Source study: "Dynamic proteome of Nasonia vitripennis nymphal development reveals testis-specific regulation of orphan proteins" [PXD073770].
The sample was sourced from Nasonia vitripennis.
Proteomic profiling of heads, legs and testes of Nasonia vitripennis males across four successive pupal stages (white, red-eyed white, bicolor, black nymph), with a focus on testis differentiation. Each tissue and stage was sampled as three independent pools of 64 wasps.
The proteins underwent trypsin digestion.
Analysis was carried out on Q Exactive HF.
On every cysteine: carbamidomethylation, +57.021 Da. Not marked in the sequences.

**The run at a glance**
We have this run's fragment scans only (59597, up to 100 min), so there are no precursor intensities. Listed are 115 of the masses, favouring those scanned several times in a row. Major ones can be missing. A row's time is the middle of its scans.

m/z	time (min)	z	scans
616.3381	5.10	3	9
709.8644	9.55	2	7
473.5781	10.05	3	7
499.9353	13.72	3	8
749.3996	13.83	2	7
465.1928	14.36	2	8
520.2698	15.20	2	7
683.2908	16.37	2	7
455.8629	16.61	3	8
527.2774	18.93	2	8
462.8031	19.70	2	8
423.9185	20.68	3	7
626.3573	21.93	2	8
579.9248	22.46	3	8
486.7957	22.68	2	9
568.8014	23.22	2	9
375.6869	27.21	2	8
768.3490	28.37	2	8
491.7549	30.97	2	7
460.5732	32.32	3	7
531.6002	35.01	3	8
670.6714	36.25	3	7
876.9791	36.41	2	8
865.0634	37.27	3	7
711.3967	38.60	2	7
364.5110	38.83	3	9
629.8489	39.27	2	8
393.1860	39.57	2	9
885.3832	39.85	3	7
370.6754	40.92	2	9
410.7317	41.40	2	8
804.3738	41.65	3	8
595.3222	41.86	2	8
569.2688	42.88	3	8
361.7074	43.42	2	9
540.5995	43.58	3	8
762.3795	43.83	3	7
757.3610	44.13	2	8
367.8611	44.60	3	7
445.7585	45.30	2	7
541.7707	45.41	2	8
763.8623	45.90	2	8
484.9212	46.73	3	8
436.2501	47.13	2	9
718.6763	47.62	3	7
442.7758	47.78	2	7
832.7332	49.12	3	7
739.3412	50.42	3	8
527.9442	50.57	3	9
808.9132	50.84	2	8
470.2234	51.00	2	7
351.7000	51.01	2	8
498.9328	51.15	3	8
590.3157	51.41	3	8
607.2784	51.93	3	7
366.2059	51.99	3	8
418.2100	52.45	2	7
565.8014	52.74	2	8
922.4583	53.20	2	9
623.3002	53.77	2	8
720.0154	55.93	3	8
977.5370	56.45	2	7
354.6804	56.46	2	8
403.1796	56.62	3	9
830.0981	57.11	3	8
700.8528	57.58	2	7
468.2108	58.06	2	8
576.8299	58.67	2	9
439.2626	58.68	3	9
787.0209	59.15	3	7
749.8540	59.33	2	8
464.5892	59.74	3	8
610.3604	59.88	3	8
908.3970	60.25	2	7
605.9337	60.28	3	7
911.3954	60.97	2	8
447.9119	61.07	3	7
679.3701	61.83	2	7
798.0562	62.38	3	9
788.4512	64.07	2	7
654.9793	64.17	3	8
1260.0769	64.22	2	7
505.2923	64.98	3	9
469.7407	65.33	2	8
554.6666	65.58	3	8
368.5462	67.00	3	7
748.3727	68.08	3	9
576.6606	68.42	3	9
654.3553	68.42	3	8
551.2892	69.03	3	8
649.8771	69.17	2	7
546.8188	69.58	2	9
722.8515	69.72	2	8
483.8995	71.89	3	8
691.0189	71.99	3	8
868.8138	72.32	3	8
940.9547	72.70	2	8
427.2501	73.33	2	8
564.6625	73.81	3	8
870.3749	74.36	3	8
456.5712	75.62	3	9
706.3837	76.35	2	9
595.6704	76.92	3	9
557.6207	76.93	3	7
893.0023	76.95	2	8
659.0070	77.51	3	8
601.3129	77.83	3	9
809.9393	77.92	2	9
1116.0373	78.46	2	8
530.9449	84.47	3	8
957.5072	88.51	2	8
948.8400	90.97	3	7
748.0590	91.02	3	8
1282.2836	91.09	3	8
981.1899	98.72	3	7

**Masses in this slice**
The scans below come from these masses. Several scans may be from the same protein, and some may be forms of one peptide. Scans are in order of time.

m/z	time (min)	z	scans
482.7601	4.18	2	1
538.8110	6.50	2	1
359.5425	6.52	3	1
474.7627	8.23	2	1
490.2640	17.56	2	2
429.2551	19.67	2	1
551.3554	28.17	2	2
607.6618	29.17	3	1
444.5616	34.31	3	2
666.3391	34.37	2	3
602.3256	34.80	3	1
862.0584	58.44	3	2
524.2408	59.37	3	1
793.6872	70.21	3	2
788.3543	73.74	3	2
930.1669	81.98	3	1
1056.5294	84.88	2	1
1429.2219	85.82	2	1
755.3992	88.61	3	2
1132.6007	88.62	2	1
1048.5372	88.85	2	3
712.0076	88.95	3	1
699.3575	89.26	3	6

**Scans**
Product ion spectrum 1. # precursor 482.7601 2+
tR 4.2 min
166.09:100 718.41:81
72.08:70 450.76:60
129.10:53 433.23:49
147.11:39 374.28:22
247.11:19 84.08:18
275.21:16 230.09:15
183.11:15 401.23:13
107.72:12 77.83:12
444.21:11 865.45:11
Peaks accounted for:
* 72.08 = Imm-V
* 84.08 = Imm-K-NH3
* 129.10 = y1-H2O
* 147.11 = y1
* 183.11 = b2-CH4SO
* 247.11 = b2
* 275.21 = y2
* 374.28 = y3
* 401.23 = y7-CH4SO(2+)
* 433.23 = y7(2+)
* 444.21 = int. SQEV
* 450.76 = precursor-CH4SO(2+)
* 718.41 = y6
* 865.45 = y7
Possible sequences:
  VM[+15.9949]SQEVKK - secure
Protein: Moesin/ezrin/radixin homolog 1 (A0A7M7QEG5)

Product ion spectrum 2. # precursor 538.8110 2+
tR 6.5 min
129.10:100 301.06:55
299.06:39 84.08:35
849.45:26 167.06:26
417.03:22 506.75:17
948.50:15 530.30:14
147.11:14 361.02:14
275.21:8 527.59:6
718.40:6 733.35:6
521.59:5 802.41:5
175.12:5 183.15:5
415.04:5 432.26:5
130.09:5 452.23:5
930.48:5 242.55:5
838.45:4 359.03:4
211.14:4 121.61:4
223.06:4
Relative to scan 1, the neutral mass is about 112.10 Da heavier. Shared peaks include scan 1's y1, y2 and y6.
Peaks accounted for:
* 84.08 = Imm-K-NH3
* 129.10 = y1-H2O
* 130.09 = y1-NH3
* 147.11 = y1
* 211.14 = b2-NH3
* 275.21 = y2
* 530.30 = precursor-NH3(2+)
* 718.40 = y6
* 802.41 = b7
* 849.45 = y7
* 948.50 = y8
Possible sequences:
  KVMSQEVKK - secure
Protein: Moesin/ezrin/radixin homolog 1 (A0A7M7QEG5)

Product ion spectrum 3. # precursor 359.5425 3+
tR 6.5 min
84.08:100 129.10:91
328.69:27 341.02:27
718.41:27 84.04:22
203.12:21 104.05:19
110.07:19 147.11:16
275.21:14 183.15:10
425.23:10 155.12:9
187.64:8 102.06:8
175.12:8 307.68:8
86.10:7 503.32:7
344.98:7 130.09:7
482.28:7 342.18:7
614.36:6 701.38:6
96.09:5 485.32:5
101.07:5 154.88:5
The same neutral mass as scan 2, at another charge and at about the same time. The peaks in common include that scan's y1, y2 and y6.
Peaks accounted for:
* 84.04 = Imm-E-H2O
* 84.08 = Imm-K-NH3
* 101.07 = Imm-Q
* 102.06 = Imm-E
* 104.05 = Imm-M
* 129.10 = y1-H2O
* 130.09 = y1-NH3
* 147.11 = y1
* 187.64 = y3(2+)
* 275.21 = y2
* 307.68 = y5-NH3(2+)
* 342.18 = b3-NH3
* 425.23 = y7(2+)
* 503.32 = y4
* 701.38 = y6-NH3
* 718.41 = y6
Possible sequences:
  KVMSQEVKK - secure
Protein: Moesin/ezrin/radixin homolog 1 (A0A7M7QEG5)

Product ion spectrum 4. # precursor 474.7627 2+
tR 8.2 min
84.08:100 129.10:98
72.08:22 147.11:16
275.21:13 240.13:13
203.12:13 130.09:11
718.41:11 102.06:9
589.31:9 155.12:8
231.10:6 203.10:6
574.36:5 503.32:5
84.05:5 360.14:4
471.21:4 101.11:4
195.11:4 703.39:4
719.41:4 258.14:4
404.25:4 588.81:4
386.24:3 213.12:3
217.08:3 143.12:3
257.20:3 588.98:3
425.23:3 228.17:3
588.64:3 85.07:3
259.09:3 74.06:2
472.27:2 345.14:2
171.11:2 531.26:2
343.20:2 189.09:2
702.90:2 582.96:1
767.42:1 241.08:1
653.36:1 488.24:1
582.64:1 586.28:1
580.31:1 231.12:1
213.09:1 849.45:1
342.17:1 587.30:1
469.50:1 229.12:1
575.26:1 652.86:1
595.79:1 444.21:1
Against scan 1, this peptide measures about 15.99 Da lighter. Recurring here: scan 1's y1, y2 and y6. Shifted by that mass, divided by the ion's charge: that scan's b2 to 231.12, y7 to 849.45, y7(2+) to 425.23.
Peaks accounted for:
* 72.08 = Imm-V
* 84.05 = Imm-E-H2O
* 84.08 = Imm-K-NH3
* 101.11 = Imm-K
* 102.06 = Imm-E
* 129.10 = y1-H2O
* 130.09 = y1-NH3
* 147.11 = y1
* 203.12 = a2
* 231.12 = b2
* 257.20 = y2-H2O
* 275.21 = y2
* 345.14 = int. SQE
* 425.23 = y7(2+)
* 444.21 = int. SQEV
* 503.32 = y4
* 575.26 = b5
* 718.41 = y6
* 849.45 = y7
Possible sequences:
  VMSQEVKK - secure
Protein: Moesin/ezrin/radixin homolog 1 (A0A7M7QEG5)

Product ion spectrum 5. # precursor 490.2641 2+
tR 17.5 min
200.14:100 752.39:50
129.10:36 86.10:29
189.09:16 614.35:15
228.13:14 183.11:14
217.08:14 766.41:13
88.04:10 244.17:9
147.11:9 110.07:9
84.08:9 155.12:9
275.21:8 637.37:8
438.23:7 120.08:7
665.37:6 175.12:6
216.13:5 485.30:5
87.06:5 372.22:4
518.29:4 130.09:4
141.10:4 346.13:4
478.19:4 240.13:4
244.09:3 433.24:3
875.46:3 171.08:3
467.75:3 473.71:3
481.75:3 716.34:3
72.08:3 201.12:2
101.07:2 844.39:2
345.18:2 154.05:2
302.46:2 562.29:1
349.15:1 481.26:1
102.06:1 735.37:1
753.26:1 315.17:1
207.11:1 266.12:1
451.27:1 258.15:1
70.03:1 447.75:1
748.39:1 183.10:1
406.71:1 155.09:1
Peaks accounted for:
* 84.08 = Imm-K-NH3
* 86.10 = Imm-L/I
* 87.06 = a1
* 102.06 = Imm-E
* 120.08 = Imm-F
* 129.10 = y1-H2O
* 130.09 = y1-NH3
* 147.11 = y1
* 183.11 = int. IS-H2O
* 200.14 = a2
* 201.12 = int. IS
* 228.13 = b2
* 240.13 = int. EK-H2O
* 244.09 = int. NE
* 258.15 = int. EK
* 275.21 = y2
* 315.17 = b3
* 349.15 = int. SFN
* 433.24 = y7(2+)
* 478.19 = int. SFNE
* 481.26 = precursor-H2O(2+)
* 481.75 = precursor-NH3(2+)
* 518.29 = y4
* 665.37 = y5
* 752.39 = y6
Possible sequences:
  NISFNEKK - secure
Protein: Moesin/ezrin/radixin homolog 1 (A0A7M7QEG5)

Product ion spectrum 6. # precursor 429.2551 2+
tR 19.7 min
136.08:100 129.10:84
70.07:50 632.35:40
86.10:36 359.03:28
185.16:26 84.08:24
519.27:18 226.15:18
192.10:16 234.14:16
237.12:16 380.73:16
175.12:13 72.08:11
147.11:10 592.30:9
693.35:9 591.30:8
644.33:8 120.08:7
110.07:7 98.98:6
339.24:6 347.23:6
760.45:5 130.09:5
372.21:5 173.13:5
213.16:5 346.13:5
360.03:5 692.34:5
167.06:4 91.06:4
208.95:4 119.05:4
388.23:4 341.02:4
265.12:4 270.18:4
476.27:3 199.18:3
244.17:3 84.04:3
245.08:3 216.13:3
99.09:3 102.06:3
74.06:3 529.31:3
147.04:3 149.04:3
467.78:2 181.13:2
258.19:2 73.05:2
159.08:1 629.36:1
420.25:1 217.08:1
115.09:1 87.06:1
Peaks accounted for:
* 70.07 = Imm-P
* 72.08 = Imm-V
* 84.08 = Imm-K-NH3
* 86.10 = Imm-L/I
* 87.06 = Imm-N
* 175.12 = y1
* 226.15 = b2
* 339.24 = b3
* 380.73 = y6(2+)
* 388.23 = y3
* 420.25 = precursor-H2O(2+)
* 519.27 = y4
* 632.35 = y5
* 760.45 = y6
Possible sequences:
  PKLMNVR - probable
Protein: Moesin/ezrin/radixin homolog 1 (A0A7M7QEG5)
Probable second peptide in the scan: YTDELSK (2+), giving y1 147.11, y2 234.14, b2 265.12, y3 347.23, y4 476.27, y5 591.30, y6 692.34

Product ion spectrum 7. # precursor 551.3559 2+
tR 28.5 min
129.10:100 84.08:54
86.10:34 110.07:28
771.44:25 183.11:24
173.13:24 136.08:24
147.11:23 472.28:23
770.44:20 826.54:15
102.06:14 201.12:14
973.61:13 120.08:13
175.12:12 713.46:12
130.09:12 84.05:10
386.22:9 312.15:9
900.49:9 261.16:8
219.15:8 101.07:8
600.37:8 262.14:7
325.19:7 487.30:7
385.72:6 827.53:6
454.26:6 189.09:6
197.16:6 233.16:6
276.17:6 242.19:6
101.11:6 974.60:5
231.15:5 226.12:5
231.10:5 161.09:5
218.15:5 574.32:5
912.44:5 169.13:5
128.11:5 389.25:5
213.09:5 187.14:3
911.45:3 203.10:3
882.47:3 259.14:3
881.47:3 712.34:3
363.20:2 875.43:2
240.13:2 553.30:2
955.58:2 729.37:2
Peaks accounted for:
* 84.08 = Imm-K-NH3
* 86.10 = Imm-L/I
* 101.11 = a1
* 120.08 = Imm-F
* 129.10 = y1-H2O
* 130.09 = y1-NH3
* 147.11 = y1
* 259.14 = b2-NH3
* 262.14 = y2
* 276.17 = b2
* 389.25 = b3
* 454.26 = y4-H2O
* 472.28 = y4
* 487.30 = y8(2+)
* 600.37 = y5
* 713.46 = y6
* 826.54 = y7
* 973.61 = y8
Possible sequences:
  KFIIKPIDK - secure
Protein: Moesin/ezrin/radixin homolog 1 (A0A7M7QEG5)

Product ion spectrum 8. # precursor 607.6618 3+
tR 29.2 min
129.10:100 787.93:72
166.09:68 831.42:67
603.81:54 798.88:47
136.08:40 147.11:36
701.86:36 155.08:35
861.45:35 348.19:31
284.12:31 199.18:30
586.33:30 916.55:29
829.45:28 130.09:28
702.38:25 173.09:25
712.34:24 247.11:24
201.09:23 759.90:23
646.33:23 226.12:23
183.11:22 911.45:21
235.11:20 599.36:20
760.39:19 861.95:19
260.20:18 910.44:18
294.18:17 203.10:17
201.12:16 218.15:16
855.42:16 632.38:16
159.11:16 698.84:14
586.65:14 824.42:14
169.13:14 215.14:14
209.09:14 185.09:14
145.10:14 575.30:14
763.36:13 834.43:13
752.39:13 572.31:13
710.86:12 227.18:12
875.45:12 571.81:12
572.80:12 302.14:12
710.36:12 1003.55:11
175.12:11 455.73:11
Relative to scan 1, this peptide measures about 856.46 Da heavier. Shared peaks include that scan's b2 and y1. Shifted by that mass, divided by the ion's charge: scan 1's y7(2+) to 861.45 (y14(2+) here).
Peaks accounted for:
* 129.10 = y1-H2O
* 130.09 = y1-NH3
* 147.11 = y1
* 183.11 = b2-CH4SO
* 247.11 = b2
* 294.18 = y2
* 586.33 = precursor-CH4SO(3+)
* 632.38 = y5
* 787.93 = y13(2+)
* 829.45 = y14-CH4SO(2+)
* 861.45 = y14(2+)
* 875.45 = y7
* 1003.55 = y8
Possible sequences:
  VM[+15.9949]SQEVKKENPLQFK - probable
Protein: Moesin/ezrin/radixin homolog 1 (A0A7M7QEG5)

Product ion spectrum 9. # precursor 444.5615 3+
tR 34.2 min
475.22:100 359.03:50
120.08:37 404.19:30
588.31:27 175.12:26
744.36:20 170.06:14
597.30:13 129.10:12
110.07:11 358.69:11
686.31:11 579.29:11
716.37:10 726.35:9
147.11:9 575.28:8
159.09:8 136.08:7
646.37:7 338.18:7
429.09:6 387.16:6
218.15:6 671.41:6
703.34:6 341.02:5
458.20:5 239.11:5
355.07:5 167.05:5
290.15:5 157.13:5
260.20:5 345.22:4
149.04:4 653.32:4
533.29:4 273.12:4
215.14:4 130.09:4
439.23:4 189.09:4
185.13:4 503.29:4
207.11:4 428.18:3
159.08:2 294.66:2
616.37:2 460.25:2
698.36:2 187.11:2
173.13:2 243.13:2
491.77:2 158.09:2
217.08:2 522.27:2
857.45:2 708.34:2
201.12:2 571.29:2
Peaks accounted for:
* 110.07 = Imm-H
* 120.08 = Imm-F
* 157.13 = int. LA-CO
* 158.09 = y1-NH3
* 159.08 = int. TG
* 173.13 = a2
* 175.12 = y1
* 185.13 = int. LA
* 201.12 = b2
* 239.11 = int. HT
* 273.12 = y2-NH3
* 290.15 = y2
* 294.66 = y5(2+)
* 338.18 = b3
* 387.16 = y3-NH3
* 404.19 = y3
* 439.23 = b4
* 458.20 = y4-NH3
* 475.22 = y4
* 522.27 = b5-H2O
* 571.29 = y5-NH3
* 579.29 = b11(2+)
* 588.31 = y5
* 597.30 = b6
* 716.37 = a7
* 726.35 = b7-H2O
* 744.36 = b7
* 857.45 = b8
Possible sequences:
  SIHTTGFLANDR - secure
Protein: Moesin/ezrin/radixin homolog 1 (A0A7M7QEG5)

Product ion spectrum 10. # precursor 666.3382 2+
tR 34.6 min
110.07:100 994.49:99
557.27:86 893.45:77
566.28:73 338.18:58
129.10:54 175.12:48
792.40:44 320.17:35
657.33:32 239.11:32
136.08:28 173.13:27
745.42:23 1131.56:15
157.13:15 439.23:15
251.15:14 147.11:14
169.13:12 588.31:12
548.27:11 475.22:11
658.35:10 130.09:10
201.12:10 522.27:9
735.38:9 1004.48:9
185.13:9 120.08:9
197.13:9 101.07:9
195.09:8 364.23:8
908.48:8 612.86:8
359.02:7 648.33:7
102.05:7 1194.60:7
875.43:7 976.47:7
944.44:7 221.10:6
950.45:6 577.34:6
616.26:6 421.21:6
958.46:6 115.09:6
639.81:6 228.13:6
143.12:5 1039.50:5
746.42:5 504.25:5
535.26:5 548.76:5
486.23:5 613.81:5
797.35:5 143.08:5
Same neutral mass as scan 9, at another charge and at about the same time. Recurring here: that scan's b2, b3, b4, y1, y4 and y5.
Peaks accounted for:
* 110.07 = Imm-H
* 120.08 = Imm-F
* 157.13 = int. LA-CO
* 173.13 = a2
* 175.12 = y1
* 185.13 = int. LA
* 201.12 = b2
* 221.10 = int. HT-H2O
* 239.11 = int. HT
* 251.15 = int. IH
* 320.17 = b3-H2O
* 338.18 = b3
* 439.23 = b4
* 475.22 = y4
* 522.27 = b5-H2O
* 557.27 = y10-H2O(2+)
* 566.28 = y10(2+)
* 588.31 = y5
* 657.33 = precursor-H2O(2+)
* 735.38 = y6
* 792.40 = y7
* 893.45 = y8
* 994.49 = y9
* 1131.56 = y10
Possible sequences:
  SIHTTGFLANDR - secure
Protein: Moesin/ezrin/radixin homolog 1 (A0A7M7QEG5)

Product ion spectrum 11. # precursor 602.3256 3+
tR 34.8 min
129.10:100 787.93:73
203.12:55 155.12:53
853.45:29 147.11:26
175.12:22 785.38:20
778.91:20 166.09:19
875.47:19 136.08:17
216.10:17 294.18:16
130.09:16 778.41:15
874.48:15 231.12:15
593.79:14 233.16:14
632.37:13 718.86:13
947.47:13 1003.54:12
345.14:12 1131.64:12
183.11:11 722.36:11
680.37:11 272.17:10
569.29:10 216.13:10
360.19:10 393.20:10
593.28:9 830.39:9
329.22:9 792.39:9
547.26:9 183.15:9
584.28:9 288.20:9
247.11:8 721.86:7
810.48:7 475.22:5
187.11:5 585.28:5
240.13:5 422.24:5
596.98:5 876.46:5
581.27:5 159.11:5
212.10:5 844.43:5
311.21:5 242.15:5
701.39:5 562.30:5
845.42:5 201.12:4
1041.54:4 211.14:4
Relative to scan 8, the neutral mass is about 16.01 Da lighter. Shared peaks include that scan's y1, y2, y5, y7, y8 and y13(2+). Shifted by that mass, divided by the ion's charge: scan 8's y14(2+) to 853.45.
Peaks accounted for:
* 129.10 = y1-H2O
* 130.09 = y1-NH3
* 147.11 = y1
* 203.12 = a2
* 231.12 = b2
* 294.18 = y2
* 345.14 = int. SQE
* 393.20 = b7-NH3(2+)
* 422.24 = y3
* 632.37 = y5
* 680.37 = y11(2+)
* 778.91 = y13-H2O(2+)
* 785.38 = b7-NH3
* 787.93 = y13(2+)
* 844.43 = y14-H2O(2+)
* 853.45 = y14(2+)
* 875.47 = y7
* 1003.54 = y8
* 1041.54 = b9-H2O
* 1131.64 = y9
Possible sequences:
  VMSQEVKKENPLQFK - secure
Protein: Moesin/ezrin/radixin homolog 1 (A0A7M7QEG5)

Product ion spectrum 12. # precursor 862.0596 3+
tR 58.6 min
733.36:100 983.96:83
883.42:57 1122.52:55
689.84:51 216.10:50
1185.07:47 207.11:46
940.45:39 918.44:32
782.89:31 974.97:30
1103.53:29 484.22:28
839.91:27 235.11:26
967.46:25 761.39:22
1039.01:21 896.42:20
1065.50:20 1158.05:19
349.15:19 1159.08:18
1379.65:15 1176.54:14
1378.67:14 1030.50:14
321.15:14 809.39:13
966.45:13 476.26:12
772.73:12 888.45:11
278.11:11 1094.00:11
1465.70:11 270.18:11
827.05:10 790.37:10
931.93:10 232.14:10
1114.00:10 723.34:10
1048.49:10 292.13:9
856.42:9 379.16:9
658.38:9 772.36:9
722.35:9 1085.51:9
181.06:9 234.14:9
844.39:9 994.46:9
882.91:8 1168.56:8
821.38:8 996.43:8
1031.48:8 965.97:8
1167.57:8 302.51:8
Peaks accounted for: none
Possible sequences: unassigned

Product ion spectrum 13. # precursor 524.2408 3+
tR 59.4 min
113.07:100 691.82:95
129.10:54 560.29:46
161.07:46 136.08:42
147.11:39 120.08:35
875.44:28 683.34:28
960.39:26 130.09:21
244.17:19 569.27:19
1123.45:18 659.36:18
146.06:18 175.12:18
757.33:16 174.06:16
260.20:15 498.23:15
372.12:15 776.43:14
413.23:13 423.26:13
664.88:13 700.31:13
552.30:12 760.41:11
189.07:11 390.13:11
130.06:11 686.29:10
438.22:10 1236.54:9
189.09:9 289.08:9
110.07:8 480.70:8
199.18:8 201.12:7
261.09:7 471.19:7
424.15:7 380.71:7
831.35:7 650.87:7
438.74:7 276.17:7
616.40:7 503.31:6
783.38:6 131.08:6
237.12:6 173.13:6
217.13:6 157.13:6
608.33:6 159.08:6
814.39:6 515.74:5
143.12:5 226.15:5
Peaks accounted for:
* 129.10 = y1-H2O
* 130.09 = y1-NH3
* 136.08 = Imm-Y
* 147.11 = y1
* 161.07 = a2
* 189.07 = b2
* 260.20 = y2
* 423.26 = y3
* 424.15 = int. MEY
* 498.23 = int. PRED
* 552.30 = y4
* 569.27 = int. PREDA
* 683.34 = y5
* 686.29 = b6
* 691.82 = y11(2+)
* 700.31 = int. PREDAM
* 757.33 = b7
* 814.39 = y6
Possible sequences:
  GMPREDAMMEYLK - secure
Protein: Moesin/ezrin/radixin homolog 1 (A0A7M7QEG5)

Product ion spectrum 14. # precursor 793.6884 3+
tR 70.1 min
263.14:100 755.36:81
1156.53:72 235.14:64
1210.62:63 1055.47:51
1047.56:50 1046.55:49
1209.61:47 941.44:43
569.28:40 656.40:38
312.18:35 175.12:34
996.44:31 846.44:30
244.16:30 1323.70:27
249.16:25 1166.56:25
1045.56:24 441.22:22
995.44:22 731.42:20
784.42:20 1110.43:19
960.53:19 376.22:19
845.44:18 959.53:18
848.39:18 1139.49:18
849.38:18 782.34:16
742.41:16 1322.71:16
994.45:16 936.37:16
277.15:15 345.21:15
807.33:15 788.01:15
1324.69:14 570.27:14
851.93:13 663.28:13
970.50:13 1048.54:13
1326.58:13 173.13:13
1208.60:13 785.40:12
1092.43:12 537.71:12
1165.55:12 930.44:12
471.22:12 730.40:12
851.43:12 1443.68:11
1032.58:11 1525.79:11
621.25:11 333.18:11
Peaks accounted for:
* 175.12 = y1
* 312.18 = y2
* 441.22 = y3
* 471.22 = y6(2+)
* 569.28 = y4
* 621.25 = b5
* 755.36 = y5
* 788.01 = precursor-NH3(3+)
* 807.33 = b6
* 936.37 = b7
* 941.44 = y6
* 1055.47 = y7
* 1092.43 = b9-H2O
* 1110.43 = b9
* 1139.49 = y8-NH3
* 1156.53 = y8
* 1443.68 = y11
Possible sequences:
  M[+15.9949]SKEEWESSITNWWQEHR - secure
Protein: Moesin/ezrin/radixin homolog 1 (A0A7M7QEG5)
Probable second peptide in the scan: VYIYSLDGTNLTPK (2+), giving y2 244.16, b2 263.14, y3 345.21, b3 376.22, y8 845.44, y10 1045.56

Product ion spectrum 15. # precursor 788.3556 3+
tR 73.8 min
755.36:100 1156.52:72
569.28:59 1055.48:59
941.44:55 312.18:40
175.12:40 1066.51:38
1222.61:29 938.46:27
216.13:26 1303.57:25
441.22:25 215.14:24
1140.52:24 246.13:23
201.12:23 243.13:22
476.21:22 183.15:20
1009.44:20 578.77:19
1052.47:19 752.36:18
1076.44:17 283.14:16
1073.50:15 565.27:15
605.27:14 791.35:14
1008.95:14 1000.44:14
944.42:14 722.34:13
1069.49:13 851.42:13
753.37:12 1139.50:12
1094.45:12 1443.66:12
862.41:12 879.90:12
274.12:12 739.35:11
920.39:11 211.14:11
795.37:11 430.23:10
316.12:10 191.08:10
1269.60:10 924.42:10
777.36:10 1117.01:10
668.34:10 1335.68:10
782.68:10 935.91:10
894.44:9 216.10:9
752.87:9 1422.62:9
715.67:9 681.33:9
Relative to scan 14, this peptide measures about 16.00 Da lighter. The peaks in common include that scan's y2, y3, y4, y5, y6, y7, y8 and y11. Shifted by that mass: that scan's b5 to 605.27, b6 to 791.35, b7 to 920.39, b9 to 1094.45.
Peaks accounted for:
* 175.12 = y1
* 191.08 = a2
* 201.12 = int. SI
* 215.14 = int. IT
* 216.10 = int. TN
* 216.13 = int. SK
* 312.18 = y2
* 441.22 = y3
* 476.21 = b4
* 569.28 = y4
* 578.77 = y8(2+)
* 605.27 = b5
* 715.67 = y16(3+)
* 722.34 = y11(2+)
* 755.36 = y5
* 782.68 = precursor-NH3(3+)
* 791.35 = b6
* 879.90 = y13(2+)
* 920.39 = b7
* 924.42 = y6-NH3
* 935.91 = y14-NH3(2+)
* 941.44 = y6
* 944.42 = y14(2+)
* 1000.44 = y15-NH3(2+)
* 1008.95 = y15(2+)
* 1009.44 = y15(2+) 13C
* 1055.48 = y7
* 1076.44 = b9-H2O
* 1094.45 = b9
* 1139.50 = y8-NH3
* 1156.52 = y8
* 1269.60 = y9
* 1422.62 = b12
* 1443.66 = y11
Possible sequences:
  MSKEEWESSITNWWQEHR - secure
Protein: Moesin/ezrin/radixin homolog 1 (A0A7M7QEG5)

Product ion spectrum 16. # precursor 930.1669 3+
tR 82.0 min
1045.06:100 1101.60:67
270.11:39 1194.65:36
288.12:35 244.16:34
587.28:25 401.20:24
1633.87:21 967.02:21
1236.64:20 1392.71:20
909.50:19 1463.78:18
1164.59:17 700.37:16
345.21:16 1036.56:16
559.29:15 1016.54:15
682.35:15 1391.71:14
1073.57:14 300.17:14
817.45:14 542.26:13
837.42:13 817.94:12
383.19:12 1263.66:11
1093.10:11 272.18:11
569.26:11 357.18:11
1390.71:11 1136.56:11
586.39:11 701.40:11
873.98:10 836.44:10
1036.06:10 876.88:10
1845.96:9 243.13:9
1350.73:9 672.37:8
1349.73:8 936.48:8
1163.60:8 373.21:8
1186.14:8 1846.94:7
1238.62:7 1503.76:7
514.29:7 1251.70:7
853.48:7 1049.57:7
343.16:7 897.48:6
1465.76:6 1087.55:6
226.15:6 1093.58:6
Peaks accounted for:
* 226.15 = y2-H2O
* 243.13 = int. EL
* 244.16 = y2
* 270.11 = b3-H2O
* 272.18 = int. LW-CO
* 288.12 = b3
* 300.17 = int. LW
* 343.16 = int. GVDA
* 345.21 = y3
* 357.18 = int. DALG
* 373.21 = a4
* 383.19 = b4-H2O
* 401.20 = b4
* 559.29 = a5
* 586.39 = y5
* 587.28 = b5
* 672.37 = a6
* 682.35 = b6-H2O
* 700.37 = b6
* 817.45 = y14(2+)
* 873.98 = y15(2+)
* 909.50 = y16(2+)
* 967.02 = y17(2+)
* 1016.54 = y18(2+)
* 1036.06 = y19-H2O(2+)
* 1036.56 = y19-H2O(2+) 13C
* 1045.06 = y19(2+)
* 1073.57 = y9
* 1093.10 = y20-NH3(2+)
* 1101.60 = y20(2+)
* 1186.14 = y21-NH3(2+)
* 1194.65 = y21(2+)
* 1236.64 = y10
* 1349.73 = y11
* 1350.73 = y11 13C
* 1463.78 = y12
* 1633.87 = y14
Possible sequences:
  GTELWLGVDALGLNIYEKDDKLTPK - secure
Protein: Moesin/ezrin/radixin homolog 1 (A0A7M7QEG5)

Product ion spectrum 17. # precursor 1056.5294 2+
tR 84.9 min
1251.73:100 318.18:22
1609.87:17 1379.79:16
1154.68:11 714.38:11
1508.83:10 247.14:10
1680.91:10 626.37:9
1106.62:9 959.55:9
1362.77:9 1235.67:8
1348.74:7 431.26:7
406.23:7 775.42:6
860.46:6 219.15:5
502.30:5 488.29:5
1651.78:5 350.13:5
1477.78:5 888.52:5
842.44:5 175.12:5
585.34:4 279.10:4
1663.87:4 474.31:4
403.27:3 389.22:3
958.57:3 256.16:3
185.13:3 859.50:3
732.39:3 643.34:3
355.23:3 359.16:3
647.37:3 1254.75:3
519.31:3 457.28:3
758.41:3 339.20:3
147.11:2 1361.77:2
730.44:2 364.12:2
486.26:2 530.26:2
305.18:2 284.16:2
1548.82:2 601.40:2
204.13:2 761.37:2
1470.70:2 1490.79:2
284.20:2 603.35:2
Peaks accounted for:
* 147.11 = y1
* 204.13 = y2
* 284.16 = b3-H2O
* 305.18 = y3
* 406.23 = y4
* 519.31 = y5
* 647.37 = y6
* 758.41 = y7-NH3
* 775.42 = y7
* 888.52 = y8
* 959.55 = y9
* 1106.62 = y10
* 1235.67 = y11
* 1348.74 = y12
* 1477.78 = y13
* 1548.82 = y14
* 1663.87 = y15
Possible sequences:
  VTTM[+15.9949]DAELEFAIQQITTGK - secure
Protein: Moesin/ezrin/radixin homolog 1 (A0A7M7QEG5)
Probable second peptide in the scan: FVALATEQPPVVEEVLTIR (2+), giving y1 175.12, b2 247.14, b3 318.18, b4 431.26, b5 502.30, y5 601.40, b6 603.35, y6 730.44, b7 732.39, y10 1154.68, y11 1251.73, y12 1379.79, y13 1508.83, y14 1609.87, y15 1680.91

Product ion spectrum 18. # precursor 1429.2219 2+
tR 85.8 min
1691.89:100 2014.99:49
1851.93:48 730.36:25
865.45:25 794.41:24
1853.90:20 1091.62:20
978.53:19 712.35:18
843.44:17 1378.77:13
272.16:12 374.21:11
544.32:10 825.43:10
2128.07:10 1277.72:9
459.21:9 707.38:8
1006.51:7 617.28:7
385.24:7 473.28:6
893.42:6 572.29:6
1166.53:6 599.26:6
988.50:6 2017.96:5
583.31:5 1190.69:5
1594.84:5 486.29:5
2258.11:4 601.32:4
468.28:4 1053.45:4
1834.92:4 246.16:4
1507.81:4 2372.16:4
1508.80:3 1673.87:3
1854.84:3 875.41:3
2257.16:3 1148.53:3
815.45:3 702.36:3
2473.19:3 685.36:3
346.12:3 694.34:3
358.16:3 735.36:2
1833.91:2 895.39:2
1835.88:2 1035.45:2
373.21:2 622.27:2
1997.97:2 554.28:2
Peaks accounted for:
* 246.16 = y2
* 272.16 = b3
* 346.12 = int. TDE
* 358.16 = int. DEI
* 374.21 = y3
* 385.24 = b4
* 459.21 = int. LTDE
* 468.28 = b5-H2O
* 473.28 = y4
* 486.29 = b5
* 544.32 = y5
* 583.31 = b6-H2O
* 601.32 = b6
* 702.36 = a7
* 707.38 = y6
* 712.35 = b7-H2O
* 730.36 = b7
* 794.41 = y7
* 815.45 = a8
* 825.43 = b8-H2O
* 843.44 = b8
* 865.45 = y8
* 978.53 = y9
* 988.50 = b9-H2O
* 1006.51 = b9
* 1091.62 = y10
* 1148.53 = b10-H2O
* 1166.53 = b10
* 1190.69 = y11
* 1277.72 = y12
* 1378.77 = y13
* 1507.81 = y14
* 1594.84 = y15
* 1673.87 = y16-H2O
* 1691.89 = y16
* 1833.91 = y17-H2O
* 1834.92 = y17-H2O 13C
* 1851.93 = y17
* 1997.97 = y18-NH3
* 2014.99 = y18
* 2128.07 = y19
* 2372.16 = y21
* 2473.19 = y22
Possible sequences:
  SAILTDEIYCPSETSVLLASYAVQAR - secure
Protein: Moesin/ezrin/radixin homolog 1 (A0A7M7QEG5)

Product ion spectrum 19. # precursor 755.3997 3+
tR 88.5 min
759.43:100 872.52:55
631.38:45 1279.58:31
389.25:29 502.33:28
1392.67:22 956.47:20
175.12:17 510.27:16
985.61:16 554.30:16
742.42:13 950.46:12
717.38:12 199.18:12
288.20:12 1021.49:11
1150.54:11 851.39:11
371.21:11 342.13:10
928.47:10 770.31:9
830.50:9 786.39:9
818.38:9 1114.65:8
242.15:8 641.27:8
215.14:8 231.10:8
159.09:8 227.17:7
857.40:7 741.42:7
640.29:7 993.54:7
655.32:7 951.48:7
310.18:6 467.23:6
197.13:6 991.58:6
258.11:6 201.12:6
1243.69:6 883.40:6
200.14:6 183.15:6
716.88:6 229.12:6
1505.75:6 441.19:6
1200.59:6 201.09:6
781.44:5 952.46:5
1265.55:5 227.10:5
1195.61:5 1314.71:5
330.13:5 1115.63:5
Peaks accounted for:
* 175.12 = y1
* 197.13 = int. IT-H2O
* 199.18 = int. LI-CO
* 200.14 = b2
* 201.09 = int. AE
* 215.14 = int. IT
* 227.10 = int. PE
* 227.17 = int. LI
* 242.15 = int. IQ
* 258.11 = int. QE
* 288.20 = y2
* 330.13 = int. AEE
* 342.13 = int. PED
* 371.21 = y6-H2O(2+)
* 389.25 = y3
* 502.33 = y4
* 510.27 = b4
* 631.38 = y5
* 641.27 = int. PEDVAE
* 741.42 = y6-H2O
* 742.42 = y6-NH3
* 759.43 = y6
* 851.39 = b7
* 872.52 = y7
* 950.46 = b8
* 985.61 = y8
* 1021.49 = b9
* 1114.65 = y9
* 1150.54 = b10
* 1243.69 = y10
* 1279.58 = b11
* 1392.67 = b12
* 1505.75 = b13
Possible sequences:
  AKFYPEDVAEELIQEITLR - secure
Protein: Moesin/ezrin/radixin homolog 1 (A0A7M7QEG5)

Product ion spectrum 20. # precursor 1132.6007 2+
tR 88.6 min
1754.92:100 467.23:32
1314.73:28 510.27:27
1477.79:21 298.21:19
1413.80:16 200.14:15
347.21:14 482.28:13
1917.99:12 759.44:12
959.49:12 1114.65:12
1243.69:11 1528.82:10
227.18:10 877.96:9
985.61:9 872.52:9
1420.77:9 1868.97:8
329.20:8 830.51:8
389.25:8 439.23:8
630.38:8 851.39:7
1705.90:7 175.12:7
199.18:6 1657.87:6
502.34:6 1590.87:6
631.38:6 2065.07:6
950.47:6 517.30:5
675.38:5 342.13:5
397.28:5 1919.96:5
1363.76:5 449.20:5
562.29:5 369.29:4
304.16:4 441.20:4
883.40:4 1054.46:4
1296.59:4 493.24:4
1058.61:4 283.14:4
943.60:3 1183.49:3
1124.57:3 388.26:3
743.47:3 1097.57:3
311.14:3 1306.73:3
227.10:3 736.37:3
Same neutral mass as scan 19, in a different charge state and at about the same time. Shared peaks include that scan's y3, y4, y5, y6, y7, y8, y9 and y10.
Peaks accounted for:
* 175.12 = y1
* 199.18 = int. LI-CO
* 200.14 = b2
* 227.10 = int. PE
* 227.18 = int. LI
* 283.14 = int. FY-CO
* 311.14 = int. FY
* 329.20 = b3-H2O
* 342.13 = int. PED
* 347.21 = b3
* 389.25 = y3
* 439.23 = int. KFY
* 441.20 = int. PEDV
* 482.28 = a4
* 493.24 = b4-NH3
* 502.34 = y4
* 510.27 = b4
* 631.38 = y5
* 736.37 = b6
* 759.44 = y6
* 851.39 = b7
* 872.52 = y7
* 877.96 = y15(2+)
* 950.47 = b8
* 959.49 = y16(2+)
* 985.61 = y8
* 1114.65 = y9
* 1243.69 = y10
* 1314.73 = y11
* 1413.80 = y12
* 1528.82 = y13
* 1657.87 = y14
* 1754.92 = y15
* 1917.99 = y16
Possible sequences:
  AKFYPEDVAEELIQEITLR - probable
Protein: Moesin/ezrin/radixin homolog 1 (A0A7M7QEG5)

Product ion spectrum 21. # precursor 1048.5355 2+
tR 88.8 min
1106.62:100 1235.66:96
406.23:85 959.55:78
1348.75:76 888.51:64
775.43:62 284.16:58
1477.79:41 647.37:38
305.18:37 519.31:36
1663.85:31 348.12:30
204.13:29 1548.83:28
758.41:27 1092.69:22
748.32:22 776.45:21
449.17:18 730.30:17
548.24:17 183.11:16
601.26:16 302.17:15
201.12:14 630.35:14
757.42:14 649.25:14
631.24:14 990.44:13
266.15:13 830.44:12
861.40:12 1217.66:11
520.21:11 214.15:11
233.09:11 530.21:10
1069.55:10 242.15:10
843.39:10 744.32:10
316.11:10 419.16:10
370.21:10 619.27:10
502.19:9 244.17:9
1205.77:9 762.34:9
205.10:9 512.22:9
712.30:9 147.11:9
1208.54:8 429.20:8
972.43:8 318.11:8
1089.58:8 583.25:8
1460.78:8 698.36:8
Compared with scan 17, the neutral mass is about 15.99 Da lighter. Shared peaks include scan 17's y8, y9, y10, y11, y12, y13, y14 and y15.
Peaks accounted for:
* 147.11 = y1
* 183.11 = b2-H2O
* 201.12 = b2
* 204.13 = y2
* 205.10 = int. TM-CO
* 214.15 = int. IQ-CO
* 233.09 = int. TM
* 242.15 = int. IQ
* 284.16 = b3-H2O
* 302.17 = b3
* 305.18 = y3
* 318.11 = int. MDA
* 348.12 = int. TMD
* 370.21 = int. IQQ
* 406.23 = y4
* 419.16 = int. TMDA
* 429.20 = int. DAEL
* 449.17 = int. TTMD
* 519.31 = y5
* 548.24 = b5
* 601.26 = b6-H2O
* 619.27 = b6
* 630.35 = y6-NH3
* 647.37 = y6
* 730.30 = b7-H2O
* 748.32 = b7
* 757.42 = y7-H2O
* 758.41 = y7-NH3
* 775.43 = y7
* 843.39 = b8-H2O
* 861.40 = b8
* 888.51 = y8
* 959.55 = y9
* 972.43 = b9-H2O
* 990.44 = b9
* 1106.62 = y10
* 1208.54 = b11
* 1217.66 = y11-H2O
* 1235.66 = y11
* 1348.75 = y12
* 1477.79 = y13
* 1548.83 = y14
* 1663.85 = y15
Possible sequences:
  VTTMDAELEFAIQQITTGK - secure
Protein: Moesin/ezrin/radixin homolog 1 (A0A7M7QEG5)

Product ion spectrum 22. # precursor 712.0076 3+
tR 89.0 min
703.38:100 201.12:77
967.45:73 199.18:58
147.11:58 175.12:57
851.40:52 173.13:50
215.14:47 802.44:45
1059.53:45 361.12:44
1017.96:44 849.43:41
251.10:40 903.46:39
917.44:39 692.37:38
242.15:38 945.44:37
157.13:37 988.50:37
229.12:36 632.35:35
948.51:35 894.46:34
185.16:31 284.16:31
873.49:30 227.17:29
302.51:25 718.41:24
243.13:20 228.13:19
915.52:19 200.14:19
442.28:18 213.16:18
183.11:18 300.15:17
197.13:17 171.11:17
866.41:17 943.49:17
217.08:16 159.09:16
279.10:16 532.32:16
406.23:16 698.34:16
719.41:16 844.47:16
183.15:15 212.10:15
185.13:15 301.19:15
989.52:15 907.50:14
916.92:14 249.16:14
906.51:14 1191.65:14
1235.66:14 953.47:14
Peaks accounted for:
* 147.11 = y1
* 173.13 = a2
* 183.11 = b2-H2O
* 201.12 = b2
* 284.16 = b3-H2O
* 406.23 = y4
* 851.40 = y15(2+)
* 916.92 = y16(2+)
* 967.45 = y17(2+)
* 1017.96 = y18(2+)
* 1235.66 = y11
Possible sequences:
  VTTMDAELEFAIQQITTGK, carrying a calcium ion in place of two protons (+37.947 Da) at an undetermined site - uncertain
Protein: Moesin/ezrin/radixin homolog 1 (A0A7M7QEG5), if the peptide is right

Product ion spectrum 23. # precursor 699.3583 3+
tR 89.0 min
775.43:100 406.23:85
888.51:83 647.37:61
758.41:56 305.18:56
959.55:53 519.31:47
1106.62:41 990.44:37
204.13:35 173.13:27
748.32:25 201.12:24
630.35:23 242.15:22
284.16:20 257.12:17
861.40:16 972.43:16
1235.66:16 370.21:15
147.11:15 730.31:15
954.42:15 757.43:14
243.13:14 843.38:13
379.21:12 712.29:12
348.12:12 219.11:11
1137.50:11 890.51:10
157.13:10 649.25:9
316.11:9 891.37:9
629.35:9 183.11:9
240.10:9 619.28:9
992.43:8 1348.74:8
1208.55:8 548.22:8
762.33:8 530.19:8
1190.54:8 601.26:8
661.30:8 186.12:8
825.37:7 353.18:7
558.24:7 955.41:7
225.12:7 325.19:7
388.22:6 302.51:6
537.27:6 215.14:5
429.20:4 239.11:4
The same neutral mass as scan 21, in a different charge state and at about the same time. The peaks in common include scan 21's y5, y6, y7, y8, y9, y10, y11 and y12.
Peaks accounted for:
* 147.11 = y1
* 173.13 = a2
* 183.11 = b2-H2O
* 186.12 = y2-H2O
* 201.12 = b2
* 204.13 = y2
* 215.14 = int. IT
* 219.11 = int. FA
* 225.12 = int. EL-H2O
* 242.15 = int. IQ
* 243.13 = int. EL
* 257.12 = int. QQ
* 284.16 = b3-H2O
* 305.18 = y3
* 316.11 = int. DAE
* 348.12 = int. TMD
* 370.21 = int. IQQ
* 379.21 = y7-H2O(2+)
* 388.22 = y7(2+)
* 406.23 = y4
* 429.20 = int. DAEL
* 519.31 = y5
* 601.26 = b6-H2O
* 619.28 = b6
* 629.35 = y6-H2O
* 630.35 = y6-NH3
* 647.37 = y6
* 730.31 = b7-H2O
* 748.32 = b7
* 758.41 = y7-NH3
* 775.43 = y7
* 861.40 = b8
* 888.51 = y8
* 959.55 = y9
* 972.43 = b9-H2O
* 990.44 = b9
* 1106.62 = y10
* 1137.50 = b10
* 1190.54 = b11-H2O
* 1208.55 = b11
* 1235.66 = y11
* 1348.74 = y12
Possible sequences:
  VTTMDAELEFAIQQITTGK - secure
Protein: Moesin/ezrin/radixin homolog 1 (A0A7M7QEG5)

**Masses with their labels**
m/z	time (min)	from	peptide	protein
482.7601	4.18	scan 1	VM[+15.9949]SQEVKK	Moesin/ezrin/radixin homolog 1 (A0A7M7QEG5)
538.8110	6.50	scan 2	KVMSQEVKK	Moesin/ezrin/radixin homolog 1 (A0A7M7QEG5)
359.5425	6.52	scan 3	KVMSQEVKK	Moesin/ezrin/radixin homolog 1 (A0A7M7QEG5)
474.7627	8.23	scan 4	VMSQEVKK	Moesin/ezrin/radixin homolog 1 (A0A7M7QEG5)
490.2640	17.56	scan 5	NISFNEKK	Moesin/ezrin/radixin homolog 1 (A0A7M7QEG5)
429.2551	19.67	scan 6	PKLMNVR	Moesin/ezrin/radixin homolog 1 (A0A7M7QEG5)
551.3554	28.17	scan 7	KFIIKPIDK	Moesin/ezrin/radixin homolog 1 (A0A7M7QEG5)
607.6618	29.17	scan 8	VM[+15.9949]SQEVKKENPLQFK	Moesin/ezrin/radixin homolog 1 (A0A7M7QEG5)
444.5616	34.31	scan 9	SIHTTGFLANDR	Moesin/ezrin/radixin homolog 1 (A0A7M7QEG5)
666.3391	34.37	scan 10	SIHTTGFLANDR	Moesin/ezrin/radixin homolog 1 (A0A7M7QEG5)
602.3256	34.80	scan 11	VMSQEVKKENPLQFK	Moesin/ezrin/radixin homolog 1 (A0A7M7QEG5)
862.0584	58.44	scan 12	unlabelled	-
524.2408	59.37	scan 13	GMPREDAMMEYLK	Moesin/ezrin/radixin homolog 1 (A0A7M7QEG5)
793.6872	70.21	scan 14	M[+15.9949]SKEEWESSITNWWQEHR	Moesin/ezrin/radixin homolog 1 (A0A7M7QEG5)
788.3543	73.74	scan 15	MSKEEWESSITNWWQEHR	Moesin/ezrin/radixin homolog 1 (A0A7M7QEG5)
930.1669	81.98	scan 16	GTELWLGVDALGLNIYEKDDKLTPK	Moesin/ezrin/radixin homolog 1 (A0A7M7QEG5)
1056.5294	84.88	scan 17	VTTM[+15.9949]DAELEFAIQQITTGK	Moesin/ezrin/radixin homolog 1 (A0A7M7QEG5)
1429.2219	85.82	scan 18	SAILTDEIYCPSETSVLLASYAVQAR	Moesin/ezrin/radixin homolog 1 (A0A7M7QEG5)
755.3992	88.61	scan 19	AKFYPEDVAEELIQEITLR	Moesin/ezrin/radixin homolog 1 (A0A7M7QEG5)
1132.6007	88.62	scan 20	AKFYPEDVAEELIQEITLR	Moesin/ezrin/radixin homolog 1 (A0A7M7QEG5)
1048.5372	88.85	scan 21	VTTMDAELEFAIQQITTGK	Moesin/ezrin/radixin homolog 1 (A0A7M7QEG5)
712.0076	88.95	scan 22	VTTMDAELEFAIQQITTGK, carrying a calcium ion in place of two protons (+37.947 Da) at an undetermined site (only a guess)	Moesin/ezrin/radixin homolog 1 (A0A7M7QEG5), if the peptide is right
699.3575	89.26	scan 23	VTTMDAELEFAIQQITTGK	Moesin/ezrin/radixin homolog 1 (A0A7M7QEG5)

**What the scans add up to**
- Scans 1, 2, 3, 4, 5, 6, 7, 8, 9, 10, 11, 13, 14, 15, 16, 17, 18, 19, 20, 21 and 23: 13 peptides of Moesin/ezrin/radixin homolog 1 (A0A7M7QEG5). These scans cover residues 2-27, 64-79, 82-100, 108-133, 140-151, 163-193, 213-237 and 247-262 of its 572 residues. Scan 22 may belong here too.